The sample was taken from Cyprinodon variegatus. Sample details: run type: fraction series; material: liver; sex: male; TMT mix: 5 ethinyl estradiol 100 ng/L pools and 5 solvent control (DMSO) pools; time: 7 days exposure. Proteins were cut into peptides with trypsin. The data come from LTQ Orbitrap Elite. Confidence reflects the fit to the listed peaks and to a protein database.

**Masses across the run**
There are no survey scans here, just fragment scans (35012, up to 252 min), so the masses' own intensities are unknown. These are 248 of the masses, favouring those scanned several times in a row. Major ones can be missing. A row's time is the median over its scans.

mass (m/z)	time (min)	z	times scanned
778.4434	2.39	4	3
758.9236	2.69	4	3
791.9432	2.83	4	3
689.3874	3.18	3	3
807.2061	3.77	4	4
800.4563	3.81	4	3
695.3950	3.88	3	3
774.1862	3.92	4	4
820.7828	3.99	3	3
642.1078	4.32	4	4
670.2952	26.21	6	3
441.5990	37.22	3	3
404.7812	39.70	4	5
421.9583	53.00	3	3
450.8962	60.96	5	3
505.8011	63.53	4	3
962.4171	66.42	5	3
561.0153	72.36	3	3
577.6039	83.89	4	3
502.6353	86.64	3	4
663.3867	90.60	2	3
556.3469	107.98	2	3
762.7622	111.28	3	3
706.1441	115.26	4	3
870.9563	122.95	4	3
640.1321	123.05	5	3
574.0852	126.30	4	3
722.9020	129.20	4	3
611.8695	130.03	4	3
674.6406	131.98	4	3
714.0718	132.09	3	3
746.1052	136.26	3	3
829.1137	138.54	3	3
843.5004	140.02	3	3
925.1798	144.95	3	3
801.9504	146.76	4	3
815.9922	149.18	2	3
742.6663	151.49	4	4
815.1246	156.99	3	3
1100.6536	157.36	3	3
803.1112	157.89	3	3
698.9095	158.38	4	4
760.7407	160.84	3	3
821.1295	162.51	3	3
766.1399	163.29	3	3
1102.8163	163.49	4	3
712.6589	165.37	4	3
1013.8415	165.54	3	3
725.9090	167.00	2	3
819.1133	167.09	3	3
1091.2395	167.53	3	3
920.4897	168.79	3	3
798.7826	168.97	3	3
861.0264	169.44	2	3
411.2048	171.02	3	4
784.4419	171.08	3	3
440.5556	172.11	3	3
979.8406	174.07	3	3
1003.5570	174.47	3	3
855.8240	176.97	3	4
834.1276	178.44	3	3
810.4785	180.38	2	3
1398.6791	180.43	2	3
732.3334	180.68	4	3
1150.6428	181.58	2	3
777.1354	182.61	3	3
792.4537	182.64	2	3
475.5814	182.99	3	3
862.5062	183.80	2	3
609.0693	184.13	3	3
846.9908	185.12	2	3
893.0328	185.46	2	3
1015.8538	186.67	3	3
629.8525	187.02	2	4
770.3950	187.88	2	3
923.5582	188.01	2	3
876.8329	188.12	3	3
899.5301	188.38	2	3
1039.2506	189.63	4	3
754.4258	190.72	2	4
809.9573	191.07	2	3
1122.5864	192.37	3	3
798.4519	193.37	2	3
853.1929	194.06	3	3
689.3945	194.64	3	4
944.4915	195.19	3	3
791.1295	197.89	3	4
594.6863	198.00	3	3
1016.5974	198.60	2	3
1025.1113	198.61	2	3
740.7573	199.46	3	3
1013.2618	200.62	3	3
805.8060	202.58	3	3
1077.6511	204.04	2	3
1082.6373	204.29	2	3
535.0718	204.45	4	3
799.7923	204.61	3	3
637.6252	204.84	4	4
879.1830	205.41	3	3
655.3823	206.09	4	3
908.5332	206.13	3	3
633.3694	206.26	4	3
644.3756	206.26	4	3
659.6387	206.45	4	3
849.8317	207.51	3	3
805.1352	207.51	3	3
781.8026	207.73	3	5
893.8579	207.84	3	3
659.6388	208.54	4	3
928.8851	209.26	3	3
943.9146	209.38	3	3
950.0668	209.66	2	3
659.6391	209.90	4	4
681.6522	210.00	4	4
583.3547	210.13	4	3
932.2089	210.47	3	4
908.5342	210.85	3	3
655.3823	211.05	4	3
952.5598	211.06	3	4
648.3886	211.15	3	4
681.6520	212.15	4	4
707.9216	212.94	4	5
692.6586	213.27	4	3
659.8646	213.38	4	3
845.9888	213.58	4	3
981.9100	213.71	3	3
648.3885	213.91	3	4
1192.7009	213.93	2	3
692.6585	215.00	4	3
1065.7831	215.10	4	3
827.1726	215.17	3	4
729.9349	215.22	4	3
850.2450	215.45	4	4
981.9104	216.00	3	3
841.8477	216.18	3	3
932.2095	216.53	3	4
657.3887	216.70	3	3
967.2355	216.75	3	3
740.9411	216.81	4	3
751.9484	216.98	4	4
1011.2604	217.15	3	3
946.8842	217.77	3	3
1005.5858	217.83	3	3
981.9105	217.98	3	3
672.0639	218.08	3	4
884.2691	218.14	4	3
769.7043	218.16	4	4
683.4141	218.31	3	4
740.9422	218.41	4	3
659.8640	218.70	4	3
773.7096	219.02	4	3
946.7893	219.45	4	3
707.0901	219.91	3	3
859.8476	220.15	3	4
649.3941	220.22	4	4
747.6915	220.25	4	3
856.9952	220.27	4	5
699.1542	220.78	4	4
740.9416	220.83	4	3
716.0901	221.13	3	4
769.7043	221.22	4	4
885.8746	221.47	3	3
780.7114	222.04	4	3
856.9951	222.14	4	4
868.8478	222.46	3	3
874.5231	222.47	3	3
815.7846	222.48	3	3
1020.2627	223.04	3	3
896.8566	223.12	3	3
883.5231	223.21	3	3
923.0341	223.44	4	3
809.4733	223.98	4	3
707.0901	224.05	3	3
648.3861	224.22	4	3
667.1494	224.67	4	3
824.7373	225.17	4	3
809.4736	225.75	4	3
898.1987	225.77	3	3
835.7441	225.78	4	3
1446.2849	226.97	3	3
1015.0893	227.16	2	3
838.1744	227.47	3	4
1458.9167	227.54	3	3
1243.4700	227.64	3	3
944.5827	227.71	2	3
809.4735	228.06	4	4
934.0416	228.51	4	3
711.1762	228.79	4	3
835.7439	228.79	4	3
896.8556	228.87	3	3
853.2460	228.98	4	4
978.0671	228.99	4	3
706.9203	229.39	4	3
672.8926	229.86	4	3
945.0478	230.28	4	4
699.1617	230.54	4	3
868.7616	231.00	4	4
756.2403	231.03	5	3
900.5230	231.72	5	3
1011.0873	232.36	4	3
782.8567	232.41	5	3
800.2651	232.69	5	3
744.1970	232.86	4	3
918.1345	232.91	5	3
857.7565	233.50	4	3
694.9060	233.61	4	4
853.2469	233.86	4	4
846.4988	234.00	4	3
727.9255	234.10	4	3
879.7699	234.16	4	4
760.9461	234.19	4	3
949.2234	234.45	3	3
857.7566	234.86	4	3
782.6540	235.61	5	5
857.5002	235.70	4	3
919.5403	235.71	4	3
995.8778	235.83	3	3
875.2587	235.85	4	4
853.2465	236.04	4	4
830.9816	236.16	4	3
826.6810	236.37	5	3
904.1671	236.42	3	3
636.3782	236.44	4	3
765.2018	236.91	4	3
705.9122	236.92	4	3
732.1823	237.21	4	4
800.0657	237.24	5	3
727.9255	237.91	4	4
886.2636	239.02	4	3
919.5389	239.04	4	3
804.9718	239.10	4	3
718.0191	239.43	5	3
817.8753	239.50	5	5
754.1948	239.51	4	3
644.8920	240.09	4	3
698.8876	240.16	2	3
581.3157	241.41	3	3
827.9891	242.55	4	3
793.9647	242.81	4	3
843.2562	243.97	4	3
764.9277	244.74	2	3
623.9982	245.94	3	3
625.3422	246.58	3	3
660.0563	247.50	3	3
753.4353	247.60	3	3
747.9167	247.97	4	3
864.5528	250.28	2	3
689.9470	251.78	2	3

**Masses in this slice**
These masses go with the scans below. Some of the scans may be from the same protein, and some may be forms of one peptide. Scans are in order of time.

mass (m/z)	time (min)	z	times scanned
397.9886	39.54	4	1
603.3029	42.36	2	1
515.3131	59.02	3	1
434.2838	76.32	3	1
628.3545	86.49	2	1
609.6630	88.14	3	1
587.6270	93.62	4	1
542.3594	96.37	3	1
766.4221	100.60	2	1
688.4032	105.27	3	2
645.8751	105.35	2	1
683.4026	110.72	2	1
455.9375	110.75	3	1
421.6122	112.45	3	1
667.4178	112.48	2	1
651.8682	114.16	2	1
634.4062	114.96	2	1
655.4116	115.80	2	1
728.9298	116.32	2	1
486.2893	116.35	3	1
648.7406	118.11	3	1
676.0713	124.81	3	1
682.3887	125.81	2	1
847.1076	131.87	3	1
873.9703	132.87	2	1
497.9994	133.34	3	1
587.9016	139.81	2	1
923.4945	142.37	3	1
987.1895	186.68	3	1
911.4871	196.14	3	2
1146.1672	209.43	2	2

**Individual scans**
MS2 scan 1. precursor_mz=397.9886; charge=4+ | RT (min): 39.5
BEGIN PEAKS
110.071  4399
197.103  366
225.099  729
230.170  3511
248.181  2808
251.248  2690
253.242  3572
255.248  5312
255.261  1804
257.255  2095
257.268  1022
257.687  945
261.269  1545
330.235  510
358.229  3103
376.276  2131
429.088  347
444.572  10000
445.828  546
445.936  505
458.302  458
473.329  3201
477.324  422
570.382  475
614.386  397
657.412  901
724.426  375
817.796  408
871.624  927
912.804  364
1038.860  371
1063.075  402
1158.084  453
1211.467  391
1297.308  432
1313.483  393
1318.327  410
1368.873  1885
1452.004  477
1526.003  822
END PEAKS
Peak assignments: {"110.071": "imm H", "230.170": "whole tag", "330.235": "a1+", "358.229": "b1+", "376.276": "y1+", "473.329": "y2+", "570.382": "b3+", "657.412": "b4+", "724.426": "y4+"}
Sequence: [TMT6plex]-QVLSHANHPK[TMT6plex]
Est. probability: 0.99
Next best: none
From: ELMO/CED-12 domain containing 2 (A0A3Q2FFD6)

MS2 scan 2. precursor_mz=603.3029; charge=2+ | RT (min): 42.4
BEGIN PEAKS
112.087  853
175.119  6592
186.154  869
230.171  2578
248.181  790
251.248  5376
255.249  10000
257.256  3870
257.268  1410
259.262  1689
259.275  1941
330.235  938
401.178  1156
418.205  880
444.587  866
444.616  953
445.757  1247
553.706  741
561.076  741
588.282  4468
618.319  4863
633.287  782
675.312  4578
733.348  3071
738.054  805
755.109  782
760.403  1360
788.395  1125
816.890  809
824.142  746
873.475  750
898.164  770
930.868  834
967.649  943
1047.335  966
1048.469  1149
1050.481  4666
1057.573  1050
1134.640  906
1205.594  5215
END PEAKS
Peak assignments: {"112.087": "imm R-NH3", "175.119": "y1+", "230.171": "whole tag", "330.235": "a1+", "401.178": "y3-NH3+", "418.205": "y3+", "588.282": "b3+", "618.319": "y5+", "675.312": "b4+", "733.348": "y6+", "760.403": "a5+", "788.395": "b5+", "1205.594": "p+"}
Sequence: [TMT6plex]-QDDSIQDR
Est. probability: 0.98
Next best: none
From: Apolipoprotein C-I (A0A3Q2ECG4)

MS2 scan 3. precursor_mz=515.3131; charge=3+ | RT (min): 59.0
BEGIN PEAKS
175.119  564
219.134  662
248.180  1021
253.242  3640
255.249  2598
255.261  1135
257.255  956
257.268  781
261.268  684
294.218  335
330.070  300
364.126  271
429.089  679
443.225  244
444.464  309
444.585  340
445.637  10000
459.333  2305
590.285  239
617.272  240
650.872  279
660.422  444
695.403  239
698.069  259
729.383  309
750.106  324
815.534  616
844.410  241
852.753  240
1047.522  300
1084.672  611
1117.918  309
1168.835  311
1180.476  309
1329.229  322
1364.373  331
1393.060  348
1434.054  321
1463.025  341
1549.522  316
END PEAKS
Peak assignments: {"175.119": "y1+", "294.218": "b1++", "443.225": "y4-NH3+", "729.383": "y7+", "815.534": "b3+", "844.410": "y8+", "1084.672": "b6+"}
Sequence: [TMT6plex]-K[TMT6plex]LDTPAPTSR
Est. probability: 0.90
Next best: none
From: NADPH--cytochrome P450 reductase (POR, A0A3Q2CN51)

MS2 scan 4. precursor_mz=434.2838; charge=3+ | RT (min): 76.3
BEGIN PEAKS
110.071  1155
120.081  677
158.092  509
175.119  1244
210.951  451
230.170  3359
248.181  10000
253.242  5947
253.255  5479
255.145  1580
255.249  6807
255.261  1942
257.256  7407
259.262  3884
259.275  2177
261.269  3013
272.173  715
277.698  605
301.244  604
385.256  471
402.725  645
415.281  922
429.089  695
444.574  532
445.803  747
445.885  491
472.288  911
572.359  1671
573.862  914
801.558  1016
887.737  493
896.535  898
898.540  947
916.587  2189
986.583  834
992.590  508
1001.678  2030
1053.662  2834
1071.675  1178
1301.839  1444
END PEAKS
Peak assignments: {"158.092": "y1-NH3+", "175.119": "y1+", "230.170": "whole tag", "255.145": "y2-NH3+", "272.173": "y2+", "385.256": "y3+", "415.281": "b3++", "472.288": "y4+", "801.558": "a3+", "916.587": "b4+"}
Sequence: [TMT6plex]-LK[TMT6plex]ESIPR
Est. probability: 0.80
Next best: none
From: GTP binding elongation factor GUF1 (A0A3Q2EH78), if the peptide is right

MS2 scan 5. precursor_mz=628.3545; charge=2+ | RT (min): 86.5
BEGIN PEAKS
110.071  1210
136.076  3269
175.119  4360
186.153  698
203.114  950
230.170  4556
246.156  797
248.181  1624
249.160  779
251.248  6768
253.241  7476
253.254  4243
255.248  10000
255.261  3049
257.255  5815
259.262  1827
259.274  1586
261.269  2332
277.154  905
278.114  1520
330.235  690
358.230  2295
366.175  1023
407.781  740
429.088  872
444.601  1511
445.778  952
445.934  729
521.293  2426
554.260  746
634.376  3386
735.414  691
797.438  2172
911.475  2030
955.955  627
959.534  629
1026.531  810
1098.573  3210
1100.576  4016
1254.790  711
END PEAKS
Peak assignments: {"136.076": "imm Y", "175.119": "y1+", "230.170": "whole tag", "246.156": "y2+", "330.235": "a1+", "358.230": "b1+", "521.293": "b2+", "554.260": "internal-YLYN", "634.376": "b3+", "735.414": "y6+", "797.438": "b4+", "911.475": "b5+"}
Sequence: [TMT6plex]-QYLYNVAR
Est. probability: 0.99
Next best: none
From: Isovaleryl-CoA dehydrogenase, mitochondrial (A0A3Q2E138)

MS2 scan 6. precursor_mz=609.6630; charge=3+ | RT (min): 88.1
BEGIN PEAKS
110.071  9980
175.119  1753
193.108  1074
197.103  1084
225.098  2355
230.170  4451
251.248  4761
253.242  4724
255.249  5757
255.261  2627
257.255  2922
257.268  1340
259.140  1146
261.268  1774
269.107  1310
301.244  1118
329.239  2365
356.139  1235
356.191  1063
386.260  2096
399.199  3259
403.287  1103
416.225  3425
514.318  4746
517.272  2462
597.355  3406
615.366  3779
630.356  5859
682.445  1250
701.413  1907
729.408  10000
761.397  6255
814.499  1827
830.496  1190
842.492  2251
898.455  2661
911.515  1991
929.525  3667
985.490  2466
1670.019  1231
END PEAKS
Peak assignments: {"110.071": "imm H", "175.119": "y1+", "197.103": "internal-SH-CO", "225.098": "internal-SH", "230.170": "whole tag", "259.140": "y5++", "269.107": "internal-HM", "301.244": "a1+", "329.239": "b1+", "356.139": "internal-SHM", "386.260": "b2+", "399.199": "y4-NH3+", "416.225": "y4+", "514.318": "b3+", "517.272": "y5+", "597.355": "b4-H2O+", "615.366": "b4+", "630.356": "y6+", "701.413": "a5+", "729.408": "b5+", "761.397": "y7+", "814.499": "a6+", "842.492": "b6+", "898.455": "y8+", "911.515": "b7-H2O+", "929.525": "b7+", "985.490": "y9+"}
Sequence: [TMT6plex]-VGQTNISHMLTPSGR
Est. probability: 0.99
Next best: none
From: Dimethylglycine dehydrogenase, mitochondrial (A0A3Q2CYX2)

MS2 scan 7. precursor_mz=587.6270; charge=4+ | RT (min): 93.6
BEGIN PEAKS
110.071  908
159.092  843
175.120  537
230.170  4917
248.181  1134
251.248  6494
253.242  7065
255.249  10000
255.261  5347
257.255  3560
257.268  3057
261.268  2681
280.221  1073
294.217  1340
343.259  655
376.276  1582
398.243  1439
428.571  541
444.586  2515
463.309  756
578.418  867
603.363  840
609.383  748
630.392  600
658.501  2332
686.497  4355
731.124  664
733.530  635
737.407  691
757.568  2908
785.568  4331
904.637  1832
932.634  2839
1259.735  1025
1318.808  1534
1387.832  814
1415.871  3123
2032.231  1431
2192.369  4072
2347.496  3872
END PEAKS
Peak assignments: {"230.170": "whole tag", "294.217": "b1++", "376.276": "y1+", "609.383": "y6++", "630.392": "b7++", "658.501": "a2+", "686.497": "b2+", "733.530": "y2+", "757.568": "a3+", "785.568": "b3+", "904.637": "a4+", "932.634": "b4+", "1318.808": "y7+", "1387.832": "b8+", "1415.871": "y8+", "2347.496": "p+"}
Sequence: [TMT6plex]-K[TMT6plex]VVFPTEQNLK[TMT6plex]K[TMT6plex]
Est. probability: 0.99
Next best: none
From: Si:ch211-117n7.7 (A0A3Q2DRQ7)

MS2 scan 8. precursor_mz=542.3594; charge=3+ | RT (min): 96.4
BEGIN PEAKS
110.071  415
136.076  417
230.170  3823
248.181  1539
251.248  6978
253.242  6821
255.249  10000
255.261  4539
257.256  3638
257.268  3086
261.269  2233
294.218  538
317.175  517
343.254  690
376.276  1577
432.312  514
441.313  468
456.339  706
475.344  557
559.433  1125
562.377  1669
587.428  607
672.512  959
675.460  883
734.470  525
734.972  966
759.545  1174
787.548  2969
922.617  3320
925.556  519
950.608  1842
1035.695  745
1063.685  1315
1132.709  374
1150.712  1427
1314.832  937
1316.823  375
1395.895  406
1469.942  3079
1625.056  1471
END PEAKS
Peak assignments: {"136.076": "imm Y", "230.170": "whole tag", "294.218": "b1++", "376.276": "y1+", "475.344": "y2+", "559.433": "a1+", "562.377": "y3+", "587.428": "b1+", "672.512": "a2+", "675.460": "y4+", "759.545": "a3+", "787.548": "b3+", "922.617": "a4+", "925.556": "y6+", "950.608": "b4+", "1035.695": "a5+", "1063.685": "b5+", "1132.709": "b6-H2O+", "1625.056": "p+"}
Sequence: [TMT6plex]-K[TMT6plex]LSYLSVK[TMT6plex]
Est. probability: 0.99
Next best: none
From: Dimethylglycine dehydrogenase, mitochondrial (A0A3Q2CYX2)

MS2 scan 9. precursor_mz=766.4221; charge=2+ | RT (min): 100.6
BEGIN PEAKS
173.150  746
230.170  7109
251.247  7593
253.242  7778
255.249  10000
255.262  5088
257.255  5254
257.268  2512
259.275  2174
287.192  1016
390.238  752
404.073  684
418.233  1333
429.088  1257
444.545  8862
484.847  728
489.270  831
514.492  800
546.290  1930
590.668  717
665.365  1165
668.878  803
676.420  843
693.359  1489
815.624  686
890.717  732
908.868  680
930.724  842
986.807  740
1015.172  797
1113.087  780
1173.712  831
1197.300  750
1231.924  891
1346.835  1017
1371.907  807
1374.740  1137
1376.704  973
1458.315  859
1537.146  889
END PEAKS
Peak assignments: {"230.170": "whole tag", "287.192": "b1+", "390.238": "a2+", "418.233": "b2+", "489.270": "b3+", "546.290": "b4+", "665.365": "a5+", "676.420": "y4+", "693.359": "b5+"}
Sequence: [TMT6plex]-GMAGFYTAQK[TMT6plex]
Est. probability: 0.90
Next best: none
From: Isovaleryl-CoA dehydrogenase, mitochondrial (A0A3Q2E138)

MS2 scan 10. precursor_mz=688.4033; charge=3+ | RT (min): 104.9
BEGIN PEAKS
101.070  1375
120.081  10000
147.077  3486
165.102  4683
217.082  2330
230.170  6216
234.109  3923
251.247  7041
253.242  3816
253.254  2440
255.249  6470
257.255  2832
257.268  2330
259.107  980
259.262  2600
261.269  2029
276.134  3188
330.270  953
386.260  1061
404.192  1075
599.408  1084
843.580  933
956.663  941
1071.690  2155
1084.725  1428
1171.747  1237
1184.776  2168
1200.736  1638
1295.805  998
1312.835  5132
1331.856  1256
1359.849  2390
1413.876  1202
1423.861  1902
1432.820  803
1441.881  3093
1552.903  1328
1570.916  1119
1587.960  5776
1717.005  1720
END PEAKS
Peak assignments: {"101.070": "imm Q", "120.081": "imm F", "147.077": "y1+", "217.082": "y2-NH3+", "230.170": "whole tag", "234.109": "y2+", "259.107": "b2-NH3+", "276.134": "b2+", "404.192": "b3+", "599.408": "internal-QIK[TMT6plex]", "843.580": "internal-K[TMT6plex]QK[TMT6plex]", "956.663": "internal-IK[TMT6plex]QK[TMT6plex]", "1331.856": "a7+", "1359.849": "b7+", "1587.960": "b9+", "1717.005": "b10+"}
Sequence: FQQIK[TMT6plex]QK[TMT6plex]IDEISQ
Est. probability: 0.99
Next best: none
From: Apolipoprotein C-I (A0A3Q2ECG4)

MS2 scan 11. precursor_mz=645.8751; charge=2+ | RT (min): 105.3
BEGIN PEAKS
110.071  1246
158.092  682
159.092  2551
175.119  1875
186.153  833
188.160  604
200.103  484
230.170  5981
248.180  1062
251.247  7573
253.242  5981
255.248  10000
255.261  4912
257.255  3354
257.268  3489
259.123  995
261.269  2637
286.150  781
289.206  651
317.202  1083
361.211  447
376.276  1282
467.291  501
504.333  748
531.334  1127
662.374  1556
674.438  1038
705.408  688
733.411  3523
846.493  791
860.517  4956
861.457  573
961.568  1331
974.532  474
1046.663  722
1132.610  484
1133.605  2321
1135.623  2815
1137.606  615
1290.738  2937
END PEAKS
Peak assignments: {"158.092": "y1-NH3+", "175.119": "y1+", "230.170": "whole tag", "286.150": "y3-NH3+", "289.206": "a1+", "317.202": "b1+", "531.334": "b3+", "662.374": "b4+", "733.411": "b5+", "846.493": "b6+", "861.457": "y9+", "974.532": "y10+", "1290.738": "p+"}
Sequence: [TMT6plex]-SLTMALAAGAR
Est. probability: 0.99
Next best: none
From: Dimethylglycine dehydrogenase, mitochondrial (A0A3Q2CYX2)

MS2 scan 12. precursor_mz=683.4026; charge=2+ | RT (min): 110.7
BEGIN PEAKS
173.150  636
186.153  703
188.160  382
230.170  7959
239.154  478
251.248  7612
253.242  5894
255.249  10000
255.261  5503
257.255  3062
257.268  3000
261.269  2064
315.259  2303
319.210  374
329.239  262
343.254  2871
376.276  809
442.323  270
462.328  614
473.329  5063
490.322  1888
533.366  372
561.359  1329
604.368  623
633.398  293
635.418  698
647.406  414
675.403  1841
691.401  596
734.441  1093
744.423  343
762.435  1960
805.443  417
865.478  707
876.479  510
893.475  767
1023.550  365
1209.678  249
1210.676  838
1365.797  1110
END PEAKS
Peak assignments: {"230.170": "whole tag", "315.259": "a1+", "343.254": "b1+", "376.276": "y1+", "462.328": "a2+", "473.329": "y2+", "490.322": "b2+", "533.366": "a3+", "561.359": "b3+", "604.368": "y3+", "647.406": "a4+", "675.403": "b4+", "691.401": "y4+", "734.441": "a5+", "744.423": "b5-H2O+", "762.435": "b5+", "805.443": "y5+", "865.478": "a6+", "876.479": "y6+", "893.475": "b6+", "1023.550": "y7+", "1365.797": "p+"}
Sequence: [TMT6plex]-LFANSMPK[TMT6plex]
Est. probability: 0.99
Next best: none
From: Dimethylglycine dehydrogenase, mitochondrial (A0A3Q2CYX2)

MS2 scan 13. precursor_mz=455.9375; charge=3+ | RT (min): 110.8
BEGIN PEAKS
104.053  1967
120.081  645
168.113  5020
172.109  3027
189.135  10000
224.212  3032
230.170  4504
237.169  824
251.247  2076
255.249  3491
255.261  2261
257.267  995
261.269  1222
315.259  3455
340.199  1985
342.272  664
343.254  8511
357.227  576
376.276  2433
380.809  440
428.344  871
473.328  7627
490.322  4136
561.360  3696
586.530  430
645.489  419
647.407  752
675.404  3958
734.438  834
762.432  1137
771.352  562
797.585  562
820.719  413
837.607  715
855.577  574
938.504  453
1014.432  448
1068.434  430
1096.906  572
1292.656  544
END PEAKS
The same neutral mass as scan 12, in a different charge state and at about the same time. The peaks in common include that scan's b1+, b2+, b3+, b4+, b5+, y1+ and y2+.
Peak assignments: {"104.053": "imm M", "120.081": "imm F", "230.170": "whole tag", "237.169": "y2++", "315.259": "a1+", "343.254": "b1+", "376.276": "y1+", "473.328": "y2+", "490.322": "b2+", "561.360": "b3+", "647.407": "a4+", "675.404": "b4+", "734.438": "a5+", "762.432": "b5+"}
Sequence: [TMT6plex]-LFANSMPK[TMT6plex]
Est. probability: 0.99
Next best: none
From: Dimethylglycine dehydrogenase, mitochondrial (A0A3Q2CYX2)

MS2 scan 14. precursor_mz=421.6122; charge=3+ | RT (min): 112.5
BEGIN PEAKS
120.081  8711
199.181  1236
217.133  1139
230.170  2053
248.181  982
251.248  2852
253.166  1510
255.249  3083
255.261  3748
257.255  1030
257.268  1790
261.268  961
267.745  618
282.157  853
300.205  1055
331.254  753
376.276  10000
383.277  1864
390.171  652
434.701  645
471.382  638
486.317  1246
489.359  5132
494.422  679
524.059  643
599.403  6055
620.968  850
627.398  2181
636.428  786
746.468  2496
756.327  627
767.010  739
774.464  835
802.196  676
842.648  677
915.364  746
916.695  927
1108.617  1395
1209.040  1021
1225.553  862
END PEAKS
Peak assignments: {"120.081": "imm F", "199.181": "a2+", "230.170": "whole tag", "376.276": "y1+", "383.277": "b3+", "489.359": "y2+", "599.403": "a5+", "627.398": "b5+", "636.428": "y3+", "746.468": "a6+", "774.464": "b6+"}
Sequence: LIRPFFLK[TMT6plex]
Est. probability: 0.98
Next best: none
From: Receptor expression-enhancing protein (A0A3Q2EC91)

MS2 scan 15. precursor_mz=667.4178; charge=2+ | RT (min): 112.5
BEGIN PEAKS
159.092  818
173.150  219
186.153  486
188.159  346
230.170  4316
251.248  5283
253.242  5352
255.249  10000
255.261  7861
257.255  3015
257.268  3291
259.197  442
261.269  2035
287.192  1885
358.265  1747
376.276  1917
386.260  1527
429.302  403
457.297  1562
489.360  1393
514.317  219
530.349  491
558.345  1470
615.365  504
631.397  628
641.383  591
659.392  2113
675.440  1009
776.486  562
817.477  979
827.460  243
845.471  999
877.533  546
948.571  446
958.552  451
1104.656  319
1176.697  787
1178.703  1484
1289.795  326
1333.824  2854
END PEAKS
Peak assignments: {"159.092": "imm W", "230.170": "whole tag", "259.197": "a1+", "287.192": "b1+", "358.265": "a2+", "376.276": "y1+", "386.260": "b2+", "429.302": "a3+", "457.297": "b3+", "489.360": "y2+", "530.349": "a4+", "558.345": "b4+", "631.397": "a5+", "641.383": "b5-H2O+", "659.392": "b5+", "675.440": "y3+", "776.486": "y4+", "817.477": "a6+", "827.460": "b6-H2O+", "845.471": "b6+", "877.533": "y5+", "948.571": "y6+", "958.552": "b7+", "1333.824": "p+"}
Sequence: [TMT6plex]-GVATTWLK[TMT6plex]
Est. probability: 0.99
Next best: none
From: NADPH--cytochrome P450 reductase (POR, A0A3Q2CN51)

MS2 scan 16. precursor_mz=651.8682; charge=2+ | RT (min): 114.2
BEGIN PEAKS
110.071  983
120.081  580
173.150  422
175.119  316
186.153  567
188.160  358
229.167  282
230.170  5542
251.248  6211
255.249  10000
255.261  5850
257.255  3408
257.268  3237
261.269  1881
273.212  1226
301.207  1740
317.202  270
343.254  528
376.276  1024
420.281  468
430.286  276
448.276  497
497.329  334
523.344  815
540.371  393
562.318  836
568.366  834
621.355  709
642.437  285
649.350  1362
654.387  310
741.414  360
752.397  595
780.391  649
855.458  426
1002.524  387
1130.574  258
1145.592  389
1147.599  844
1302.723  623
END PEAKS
Peak assignments: {"120.081": "imm F", "230.170": "whole tag", "273.212": "a1+", "301.207": "b1+", "376.276": "y1+", "420.281": "a2+", "448.276": "b2+", "523.344": "y2+", "562.318": "b3+", "621.355": "a4+", "649.350": "b4+", "654.387": "y3+", "741.414": "y4+", "752.397": "a5+", "780.391": "b5+", "855.458": "y5+", "1002.524": "y6+", "1302.723": "p+"}
Sequence: [TMT6plex]-AFNSMFK[TMT6plex]
Est. probability: 0.99
Next best: none
From: Isovaleryl-CoA dehydrogenase, mitochondrial (A0A3Q2E138)

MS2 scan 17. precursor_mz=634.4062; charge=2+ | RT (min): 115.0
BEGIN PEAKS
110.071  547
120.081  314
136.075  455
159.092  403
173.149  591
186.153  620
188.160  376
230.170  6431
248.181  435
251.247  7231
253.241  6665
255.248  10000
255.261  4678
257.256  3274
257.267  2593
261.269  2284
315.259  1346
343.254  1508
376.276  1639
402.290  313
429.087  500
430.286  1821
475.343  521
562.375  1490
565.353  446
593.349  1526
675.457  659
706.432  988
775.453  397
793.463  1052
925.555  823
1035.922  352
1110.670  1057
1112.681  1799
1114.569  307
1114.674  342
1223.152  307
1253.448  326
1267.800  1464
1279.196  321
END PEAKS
Against scan 8, the neutral mass is about 357.26 Da lighter. Recurring here: that scan's y1+, y2+, y3+, y4+ and y6+. Shifted by that mass: scan 8's b3+ to 430.286 (b2+ here), b4+ to 593.349 (b3+ here), b5+ to 706.432 (b4+ here).
Peak assignments: {"136.075": "imm Y", "230.170": "whole tag", "315.259": "a1+", "343.254": "b1+", "376.276": "y1+", "402.290": "a2+", "430.286": "b2+", "475.343": "y2+", "562.375": "y3+", "565.353": "a3+", "593.349": "b3+", "675.457": "y4+", "706.432": "b4+", "775.453": "b5-H2O+", "793.463": "b5+", "925.555": "y6+", "1267.800": "p+"}
Sequence: [TMT6plex]-LSYLSVK[TMT6plex]
Est. probability: 0.95
Next best: none
From: Dimethylglycine dehydrogenase, mitochondrial (A0A3Q2CYX2)

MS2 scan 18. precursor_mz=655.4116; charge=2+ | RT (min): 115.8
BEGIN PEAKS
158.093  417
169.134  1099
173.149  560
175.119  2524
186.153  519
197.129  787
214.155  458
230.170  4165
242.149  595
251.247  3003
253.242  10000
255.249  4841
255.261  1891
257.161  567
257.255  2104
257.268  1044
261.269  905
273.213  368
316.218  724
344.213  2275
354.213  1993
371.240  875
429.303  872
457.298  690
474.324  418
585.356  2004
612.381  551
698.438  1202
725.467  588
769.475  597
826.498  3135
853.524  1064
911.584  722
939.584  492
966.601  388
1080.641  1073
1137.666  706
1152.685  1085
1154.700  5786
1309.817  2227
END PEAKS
Peak assignments: {"158.093": "y1-NH3+", "175.119": "y1+", "230.170": "whole tag", "242.149": "internal-LAG", "257.161": "y2-NH3+", "316.218": "a1+", "344.213": "b1+", "354.213": "y3-NH3+", "371.240": "y3+", "429.303": "a2+", "457.298": "b2+", "585.356": "b3+", "612.381": "y6+", "698.438": "b4+", "725.467": "y7+", "769.475": "b5+", "826.498": "b6+", "853.524": "y8+", "911.584": "a7+", "939.584": "b7+", "966.601": "y9+", "1309.817": "p+"}
Sequence: [TMT6plex]-NIQLAGLPVR
Est. probability: 0.99
Next best: none
From: Dimethylglycine dehydrogenase, mitochondrial (A0A3Q2CYX2)

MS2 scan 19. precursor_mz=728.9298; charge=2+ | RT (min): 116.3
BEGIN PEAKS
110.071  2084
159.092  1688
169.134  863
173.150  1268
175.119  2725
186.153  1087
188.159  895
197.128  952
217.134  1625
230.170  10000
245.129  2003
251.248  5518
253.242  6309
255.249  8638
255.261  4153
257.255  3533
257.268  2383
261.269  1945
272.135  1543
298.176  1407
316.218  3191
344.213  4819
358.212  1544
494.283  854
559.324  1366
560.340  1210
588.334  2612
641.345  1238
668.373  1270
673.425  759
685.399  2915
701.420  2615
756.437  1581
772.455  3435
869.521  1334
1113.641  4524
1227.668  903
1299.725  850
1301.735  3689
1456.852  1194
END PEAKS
Peak assignments: {"175.119": "y1+", "230.170": "whole tag", "272.135": "y2-NH3+", "298.176": "internal-PVT", "316.218": "a1+", "344.213": "b1+", "358.212": "internal-PFL", "560.340": "a3+", "588.334": "b3+", "668.373": "y6-NH3+", "673.425": "a4+", "685.399": "y6+", "701.420": "b4+", "756.437": "y7+", "772.455": "b5+", "1113.641": "y10+", "1456.852": "p+"}
Sequence: [TMT6plex]-NPFLAPVTVNR
Est. probability: 0.99
Next best: none
From: NADPH--cytochrome P450 reductase (POR, A0A3Q2CN51)

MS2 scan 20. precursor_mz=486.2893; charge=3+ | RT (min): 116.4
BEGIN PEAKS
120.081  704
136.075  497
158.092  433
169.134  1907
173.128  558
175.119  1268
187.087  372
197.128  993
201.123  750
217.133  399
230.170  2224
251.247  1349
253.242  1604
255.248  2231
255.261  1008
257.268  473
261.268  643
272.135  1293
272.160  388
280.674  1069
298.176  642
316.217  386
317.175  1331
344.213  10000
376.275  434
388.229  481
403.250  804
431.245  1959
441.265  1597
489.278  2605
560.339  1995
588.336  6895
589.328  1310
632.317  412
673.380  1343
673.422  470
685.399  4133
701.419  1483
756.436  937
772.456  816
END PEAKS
The same neutral mass as scan 19, in a different charge state and at about the same time. Recurring here: scan 19's b1+, b3+, b4+, b5+, y1+, y6+ and y7+.
Peak assignments: {"120.081": "imm F", "158.092": "y1-NH3+", "169.134": "internal-PV-CO", "173.128": "internal-VT-CO", "175.119": "y1+", "197.128": "internal-PV", "201.123": "internal-VT", "230.170": "whole tag", "272.135": "y2-NH3+", "298.176": "internal-PVT", "316.217": "a1+", "344.213": "b1+", "388.229": "y3+", "441.265": "b2+", "489.278": "y4+", "560.339": "a3+", "588.336": "b3+", "673.422": "a4+", "685.399": "y6+", "701.419": "b4+", "756.436": "y7+", "772.456": "b5+"}
Sequence: [TMT6plex]-NPFLAPVTVNR
Est. probability: 0.99
Next best: none
From: NADPH--cytochrome P450 reductase (POR, A0A3Q2CN51)

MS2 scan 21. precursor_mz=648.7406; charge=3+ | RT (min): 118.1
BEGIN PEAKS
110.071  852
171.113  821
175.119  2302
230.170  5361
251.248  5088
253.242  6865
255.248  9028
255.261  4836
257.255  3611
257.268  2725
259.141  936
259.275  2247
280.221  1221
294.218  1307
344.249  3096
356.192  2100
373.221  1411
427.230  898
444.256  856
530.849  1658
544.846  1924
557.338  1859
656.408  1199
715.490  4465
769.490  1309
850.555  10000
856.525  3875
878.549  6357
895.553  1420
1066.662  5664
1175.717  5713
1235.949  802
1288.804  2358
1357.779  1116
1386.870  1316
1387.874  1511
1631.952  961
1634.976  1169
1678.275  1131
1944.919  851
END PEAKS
Peak assignments: {"175.119": "y1+", "230.170": "whole tag", "259.141": "y2-NH3+", "294.218": "b1++", "356.192": "y3-NH3+", "373.221": "y3+", "427.230": "y4-NH3+", "444.256": "y4+", "544.846": "b5++", "557.338": "y5+", "656.408": "y6+", "715.490": "b2+", "769.490": "y7+", "850.555": "a3+", "856.525": "y8+", "878.549": "b3+", "1066.662": "y10+", "1175.717": "b6+", "1288.804": "b7+", "1357.779": "y12+", "1387.874": "b8+"}
Sequence: [TMT6plex]-K[TMT6plex]QYPISLVLAPTR
Est. probability: 0.99
Next best: none
From: RNA helicase (A0A3Q2DNS6)

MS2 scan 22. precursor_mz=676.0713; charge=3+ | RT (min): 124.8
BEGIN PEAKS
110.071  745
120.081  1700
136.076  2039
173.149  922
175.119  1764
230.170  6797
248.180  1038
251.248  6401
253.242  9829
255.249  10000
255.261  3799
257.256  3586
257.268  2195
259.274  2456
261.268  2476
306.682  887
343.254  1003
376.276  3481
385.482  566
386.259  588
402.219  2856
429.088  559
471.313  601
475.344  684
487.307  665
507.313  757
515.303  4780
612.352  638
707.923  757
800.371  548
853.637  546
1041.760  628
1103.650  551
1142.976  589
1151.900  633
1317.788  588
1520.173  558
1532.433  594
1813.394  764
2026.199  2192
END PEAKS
Peak assignments: {"175.119": "y1+", "230.170": "whole tag", "402.219": "b2+", "487.307": "a3+", "515.303": "b3+", "612.352": "b4+", "707.923": "y10++", "1103.650": "y7+", "1317.788": "y9+", "2026.199": "p+"}
Sequence: [TMT6plex]-GDLPPLTIETIK[TMT6plex]DR
Est. probability: 0.90
Next best: none
From: Acyl carrier protein (A0A3Q2DJV8)

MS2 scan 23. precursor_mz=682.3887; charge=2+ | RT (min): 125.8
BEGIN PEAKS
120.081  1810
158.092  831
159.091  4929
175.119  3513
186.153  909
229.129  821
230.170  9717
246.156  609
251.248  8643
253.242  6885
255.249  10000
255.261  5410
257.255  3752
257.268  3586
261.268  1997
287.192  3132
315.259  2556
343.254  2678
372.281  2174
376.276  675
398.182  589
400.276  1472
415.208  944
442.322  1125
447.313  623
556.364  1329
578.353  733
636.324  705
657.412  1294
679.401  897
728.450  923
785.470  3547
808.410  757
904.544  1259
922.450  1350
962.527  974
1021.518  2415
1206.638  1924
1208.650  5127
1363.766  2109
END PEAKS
Peak assignments: {"120.081": "imm F", "158.092": "y1-NH3+", "159.091": "imm W", "175.119": "y1+", "229.129": "y2-NH3+", "230.170": "whole tag", "246.156": "y2+", "315.259": "a1+", "343.254": "b1+", "415.208": "y3-NH3+", "442.322": "b2+", "556.364": "b3+", "636.324": "y5+", "657.412": "b4+", "728.450": "b5+", "785.470": "b6+", "808.410": "y7+", "922.450": "y8+", "1021.518": "y9+", "1363.766": "p+"}
Sequence: [TMT6plex]-IVNTAGFWAR
Est. probability: 0.99
Next best: none
From: Dimethylglycine dehydrogenase, mitochondrial (A0A3Q2CYX2)

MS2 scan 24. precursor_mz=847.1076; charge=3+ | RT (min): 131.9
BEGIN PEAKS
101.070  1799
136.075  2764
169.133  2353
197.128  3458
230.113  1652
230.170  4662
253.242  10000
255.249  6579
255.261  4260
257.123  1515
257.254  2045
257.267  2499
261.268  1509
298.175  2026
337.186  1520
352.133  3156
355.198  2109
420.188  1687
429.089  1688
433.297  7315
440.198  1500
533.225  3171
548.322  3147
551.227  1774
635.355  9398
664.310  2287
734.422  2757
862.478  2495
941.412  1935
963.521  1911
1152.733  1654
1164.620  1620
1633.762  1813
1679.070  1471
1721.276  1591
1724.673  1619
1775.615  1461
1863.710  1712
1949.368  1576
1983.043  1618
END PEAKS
Peak assignments: {"101.070": "imm Q", "136.075": "imm Y", "230.170": "whole tag", "257.123": "internal-GAQ", "298.175": "internal-PVT", "352.133": "b3+", "355.198": "internal-PVTG", "420.188": "internal-YGAQ", "433.297": "y2+", "533.225": "b5-H2O+", "548.322": "y3+", "551.227": "b5+", "635.355": "y4+", "664.310": "b6+", "734.422": "y5+", "862.478": "y6+", "941.412": "b8+", "963.521": "y7+"}
Sequence: MYGAQIYNPAPVTGLTQVSDGK[TMT6plex]
Est. probability: 0.90
Next best: none
From: Dimethylglycine dehydrogenase, mitochondrial (A0A3Q2CYX2)

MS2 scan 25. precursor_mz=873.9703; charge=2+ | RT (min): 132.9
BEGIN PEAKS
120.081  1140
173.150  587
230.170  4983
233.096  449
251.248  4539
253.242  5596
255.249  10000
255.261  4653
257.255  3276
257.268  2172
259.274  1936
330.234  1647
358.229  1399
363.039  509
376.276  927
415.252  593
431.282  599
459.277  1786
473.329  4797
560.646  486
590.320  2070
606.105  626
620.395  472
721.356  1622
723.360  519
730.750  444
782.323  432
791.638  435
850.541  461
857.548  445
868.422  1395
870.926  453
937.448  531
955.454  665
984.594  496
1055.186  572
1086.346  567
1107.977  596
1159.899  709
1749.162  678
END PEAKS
Peak assignments: {"120.081": "imm F", "230.170": "whole tag", "330.234": "a1+", "358.229": "b1+", "376.276": "y1+", "431.282": "a2+", "459.277": "b2+", "473.329": "y2+", "590.320": "b3+", "620.395": "y3+", "721.356": "b4+", "868.422": "b5+", "937.448": "b6-H2O+", "955.454": "b6+"}
Sequence: [TMT6plex]-QTMMFSATFPK[TMT6plex]
Est. probability: 0.99
Next best: none
From: RNA helicase (A0A3Q2DNS6)

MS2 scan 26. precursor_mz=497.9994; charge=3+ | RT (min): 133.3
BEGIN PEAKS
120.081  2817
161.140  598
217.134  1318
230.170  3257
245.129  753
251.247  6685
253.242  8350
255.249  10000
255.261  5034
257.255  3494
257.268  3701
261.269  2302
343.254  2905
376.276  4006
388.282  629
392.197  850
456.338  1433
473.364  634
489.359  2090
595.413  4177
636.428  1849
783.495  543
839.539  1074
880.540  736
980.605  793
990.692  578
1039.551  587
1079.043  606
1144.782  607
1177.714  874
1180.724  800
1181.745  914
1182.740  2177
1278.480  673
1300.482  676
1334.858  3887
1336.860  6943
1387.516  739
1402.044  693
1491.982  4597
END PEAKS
Compared with scan 14, this peptide measures about 229.16 Da heavier. Recurring here: that scan's y1+, y2+ and y3+.
Peak assignments: {"120.081": "imm F", "230.170": "whole tag", "343.254": "b1+", "376.276": "y1+", "392.197": "internal-PFF", "456.338": "b2+", "489.359": "y2+", "595.413": "b3-NH3+", "636.428": "y3+", "783.495": "y4+", "839.539": "b5-NH3+", "880.540": "y5+", "1491.982": "p+"}
Sequence: [TMT6plex]-LIRPFFLK[TMT6plex]
Est. probability: 0.99
Next best: none
From: Receptor expression-enhancing protein (A0A3Q2EC91)

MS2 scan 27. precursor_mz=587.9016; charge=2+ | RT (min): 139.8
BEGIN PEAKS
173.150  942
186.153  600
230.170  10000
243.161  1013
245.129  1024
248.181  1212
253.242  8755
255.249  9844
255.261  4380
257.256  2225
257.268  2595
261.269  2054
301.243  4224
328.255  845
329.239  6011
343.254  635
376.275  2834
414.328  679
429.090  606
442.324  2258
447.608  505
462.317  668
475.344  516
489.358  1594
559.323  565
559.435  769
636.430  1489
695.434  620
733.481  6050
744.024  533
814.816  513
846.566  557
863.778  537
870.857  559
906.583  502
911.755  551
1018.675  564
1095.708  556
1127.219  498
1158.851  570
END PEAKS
Peak assignments: no assignments
Sequence: unidentified

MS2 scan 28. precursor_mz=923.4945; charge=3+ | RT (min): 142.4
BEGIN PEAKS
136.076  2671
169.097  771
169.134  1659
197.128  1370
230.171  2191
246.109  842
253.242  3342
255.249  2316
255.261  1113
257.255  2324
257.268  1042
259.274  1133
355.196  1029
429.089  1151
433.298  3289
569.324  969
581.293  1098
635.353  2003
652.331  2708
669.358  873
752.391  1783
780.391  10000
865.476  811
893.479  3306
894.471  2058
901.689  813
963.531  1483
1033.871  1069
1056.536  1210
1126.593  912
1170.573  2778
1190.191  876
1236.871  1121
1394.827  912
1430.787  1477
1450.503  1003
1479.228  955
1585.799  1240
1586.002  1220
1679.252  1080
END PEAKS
Relative to scan 24, this peptide measures about 229.16 Da heavier. The peaks in common include scan 24's y2+, y4+ and y7+. Shifted by that mass: that scan's b3+ to 581.293, b5+ to 780.391, b6+ to 893.479, b8+ to 1170.573.
Peak assignments: {"136.076": "imm Y", "169.097": "internal-PA", "169.134": "internal-PV-CO", "197.128": "internal-PV", "230.171": "whole tag", "355.196": "internal-PVTG", "433.298": "y2+", "569.324": "internal-PVTGLT", "581.293": "b3+", "635.353": "y4+", "652.331": "b4+", "752.391": "a5+", "780.391": "b5+", "865.476": "a6+", "893.479": "b6+", "963.531": "y7+", "1056.536": "b7+", "1170.573": "b8+", "1430.787": "y12+"}
Sequence: [TMT6plex]-MYGAQIYNPAPVTGLTQVSDGK[TMT6plex]
Est. probability: 0.90
Next best: none
From: Dimethylglycine dehydrogenase, mitochondrial (A0A3Q2CYX2)

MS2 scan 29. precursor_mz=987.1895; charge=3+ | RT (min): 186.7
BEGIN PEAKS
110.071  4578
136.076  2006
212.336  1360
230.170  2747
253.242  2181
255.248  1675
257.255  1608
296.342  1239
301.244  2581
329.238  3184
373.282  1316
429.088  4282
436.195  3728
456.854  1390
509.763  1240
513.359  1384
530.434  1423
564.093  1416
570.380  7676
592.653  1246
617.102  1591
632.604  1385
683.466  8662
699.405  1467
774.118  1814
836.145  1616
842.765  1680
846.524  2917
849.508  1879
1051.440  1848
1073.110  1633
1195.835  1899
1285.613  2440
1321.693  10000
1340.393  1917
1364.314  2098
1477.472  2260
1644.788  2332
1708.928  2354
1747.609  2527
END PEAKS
Peak assignments: {"110.071": "imm H", "136.076": "imm Y", "230.170": "whole tag", "301.244": "a1+", "329.238": "b1+", "513.359": "b3+", "570.380": "b4+", "683.466": "b5+", "846.524": "b6+", "1321.693": "y13+"}
Sequence: [TMT6plex]-VLAGLYTPGDGHIDPYSLTMALAAGAR
Est. probability: 0.60
Next best: none
From: Dimethylglycine dehydrogenase, mitochondrial (A0A3Q2CYX2), if the peptide is right

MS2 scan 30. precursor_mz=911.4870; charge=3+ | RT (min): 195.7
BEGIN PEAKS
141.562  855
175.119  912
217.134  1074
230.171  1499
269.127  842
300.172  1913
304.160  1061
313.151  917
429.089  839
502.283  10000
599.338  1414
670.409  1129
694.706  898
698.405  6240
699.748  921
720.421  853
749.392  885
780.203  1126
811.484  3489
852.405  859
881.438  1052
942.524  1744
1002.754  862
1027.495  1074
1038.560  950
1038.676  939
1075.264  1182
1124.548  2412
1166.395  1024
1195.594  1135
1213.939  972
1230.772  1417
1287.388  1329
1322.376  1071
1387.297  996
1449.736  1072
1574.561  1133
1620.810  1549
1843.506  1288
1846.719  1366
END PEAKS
Peak assignments: {"175.119": "y1+", "230.171": "whole tag", "304.160": "y2+", "313.151": "internal-GPGT", "502.283": "b3+", "599.338": "b4+", "670.409": "a5+", "698.405": "b5+", "749.392": "y6+", "811.484": "b6+", "942.524": "b7+", "1027.495": "y8+", "1124.548": "y9+", "1195.594": "y10+", "1449.736": "y13-NH3+", "1620.810": "y15+"}
Sequence: [TMT6plex]-ASNPVIMIGPGTGIAPFMGFIQER
Est. probability: 0.99
Next best: none
From: NADPH--cytochrome P450 reductase (POR, A0A3Q2CN51)

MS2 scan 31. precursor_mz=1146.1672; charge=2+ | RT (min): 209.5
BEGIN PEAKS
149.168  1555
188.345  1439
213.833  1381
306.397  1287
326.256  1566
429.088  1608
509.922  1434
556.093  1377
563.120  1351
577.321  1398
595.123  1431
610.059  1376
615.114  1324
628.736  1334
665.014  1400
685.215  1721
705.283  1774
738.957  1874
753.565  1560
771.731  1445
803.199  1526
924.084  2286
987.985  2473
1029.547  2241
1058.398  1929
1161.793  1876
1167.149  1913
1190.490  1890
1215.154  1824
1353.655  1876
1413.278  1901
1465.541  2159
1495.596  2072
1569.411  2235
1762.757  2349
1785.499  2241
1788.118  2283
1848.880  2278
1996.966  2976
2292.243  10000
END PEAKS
Peak assignments: no assignments
Sequence: unknown

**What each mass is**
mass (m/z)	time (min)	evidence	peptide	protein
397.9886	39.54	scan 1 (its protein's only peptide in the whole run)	[TMT6plex]-QVLSHANHPK[TMT6plex]	ELMO/CED-12 domain containing 2 (A0A3Q2FFD6) (rests on one peptide)
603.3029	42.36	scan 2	[TMT6plex]-QDDSIQDR	Apolipoprotein C-I (A0A3Q2ECG4)
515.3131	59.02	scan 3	[TMT6plex]-K[TMT6plex]LDTPAPTSR	POR
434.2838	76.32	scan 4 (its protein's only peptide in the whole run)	[TMT6plex]-LK[TMT6plex]ESIPR (uncertain)	GTP binding elongation factor GUF1 (A0A3Q2EH78), if the peptide is right (rests on one peptide)
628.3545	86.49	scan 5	[TMT6plex]-QYLYNVAR	Isovaleryl-CoA dehydrogenase, mitochondrial (A0A3Q2E138)
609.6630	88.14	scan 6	[TMT6plex]-VGQTNISHMLTPSGR	Dimethylglycine dehydrogenase, mitochondrial (A0A3Q2CYX2)
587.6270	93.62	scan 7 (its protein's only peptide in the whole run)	[TMT6plex]-K[TMT6plex]VVFPTEQNLK[TMT6plex]K[TMT6plex]	Si:ch211-117n7.7 (A0A3Q2DRQ7) (rests on one peptide)
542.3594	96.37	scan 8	[TMT6plex]-K[TMT6plex]LSYLSVK[TMT6plex]	Dimethylglycine dehydrogenase, mitochondrial (A0A3Q2CYX2)
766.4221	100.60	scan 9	[TMT6plex]-GMAGFYTAQK[TMT6plex]	Isovaleryl-CoA dehydrogenase, mitochondrial (A0A3Q2E138)
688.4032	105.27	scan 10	FQQIK[TMT6plex]QK[TMT6plex]IDEISQ	Apolipoprotein C-I (A0A3Q2ECG4)
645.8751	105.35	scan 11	[TMT6plex]-SLTMALAAGAR	Dimethylglycine dehydrogenase, mitochondrial (A0A3Q2CYX2)
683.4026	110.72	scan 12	[TMT6plex]-LFANSMPK[TMT6plex]	Dimethylglycine dehydrogenase, mitochondrial (A0A3Q2CYX2)
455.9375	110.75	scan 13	[TMT6plex]-LFANSMPK[TMT6plex]	Dimethylglycine dehydrogenase, mitochondrial (A0A3Q2CYX2)
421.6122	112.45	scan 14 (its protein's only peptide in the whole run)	LIRPFFLK[TMT6plex]	Receptor expression-enhancing protein (A0A3Q2EC91) (rests on one peptide)
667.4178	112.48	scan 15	[TMT6plex]-GVATTWLK[TMT6plex]	POR
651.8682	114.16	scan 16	[TMT6plex]-AFNSMFK[TMT6plex]	Isovaleryl-CoA dehydrogenase, mitochondrial (A0A3Q2E138)
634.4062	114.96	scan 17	[TMT6plex]-LSYLSVK[TMT6plex]	Dimethylglycine dehydrogenase, mitochondrial (A0A3Q2CYX2)
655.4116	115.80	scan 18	[TMT6plex]-NIQLAGLPVR	Dimethylglycine dehydrogenase, mitochondrial (A0A3Q2CYX2)
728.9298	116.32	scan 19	[TMT6plex]-NPFLAPVTVNR	POR
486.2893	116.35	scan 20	[TMT6plex]-NPFLAPVTVNR	POR
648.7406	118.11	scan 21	[TMT6plex]-K[TMT6plex]QYPISLVLAPTR	RNA helicase (A0A3Q2DNS6)
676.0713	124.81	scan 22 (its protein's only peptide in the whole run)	[TMT6plex]-GDLPPLTIETIK[TMT6plex]DR	Acyl carrier protein (A0A3Q2DJV8) (rests on one peptide)
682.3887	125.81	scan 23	[TMT6plex]-IVNTAGFWAR	Dimethylglycine dehydrogenase, mitochondrial (A0A3Q2CYX2)
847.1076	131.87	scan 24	MYGAQIYNPAPVTGLTQVSDGK[TMT6plex]	Dimethylglycine dehydrogenase, mitochondrial (A0A3Q2CYX2)
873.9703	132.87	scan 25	[TMT6plex]-QTMMFSATFPK[TMT6plex]	RNA helicase (A0A3Q2DNS6)
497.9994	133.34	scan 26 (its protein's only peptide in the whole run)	[TMT6plex]-LIRPFFLK[TMT6plex]	Receptor expression-enhancing protein (A0A3Q2EC91) (rests on one peptide)
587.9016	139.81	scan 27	unlabelled	-
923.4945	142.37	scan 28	[TMT6plex]-MYGAQIYNPAPVTGLTQVSDGK[TMT6plex]	Dimethylglycine dehydrogenase, mitochondrial (A0A3Q2CYX2)
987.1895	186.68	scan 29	[TMT6plex]-VLAGLYTPGDGHIDPYSLTMALAAGAR (uncertain)	Dimethylglycine dehydrogenase, mitochondrial (A0A3Q2CYX2), if the peptide is right
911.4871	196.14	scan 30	[TMT6plex]-ASNPVIMIGPGTGIAPFMGFIQER	POR
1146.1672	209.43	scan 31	unlabelled	-

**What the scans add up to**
- Scans 2 and 10: 2 peptides of Apolipoprotein C-I (A0A3Q2ECG4). These scans cover residues 21-28 and 71-83 of its 83 residues.
- Scans 3, 15, 19, 20 and 30: 4 peptides of NADPH--cytochrome P450 reductase (POR, A0A3Q2CN51). These scans cover residues 56-65, 281-291, 489-496 and 522-545 of its 676 residues.
- Scans 5, 9 and 16: 3 peptides of Isovaleryl-CoA dehydrogenase, mitochondrial (A0A3Q2E138). These scans cover residues 232-241, 340-347 and 419-425 of its 425 residues.
- Scans 6, 8, 11, 12, 13, 17, 18, 23, 24 and 28: 8 peptides of Dimethylglycine dehydrogenase, mitochondrial (A0A3Q2CYX2). These scans cover residues 202-234, 249-258, 559-581, 666-675 and 776-783 of its 870 residues. Scan 29 may belong here too.
- Scans 21 and 25: 2 peptides of RNA helicase (A0A3Q2DNS6). These scans cover residues 284-296 and 397-407 of its 673 residues.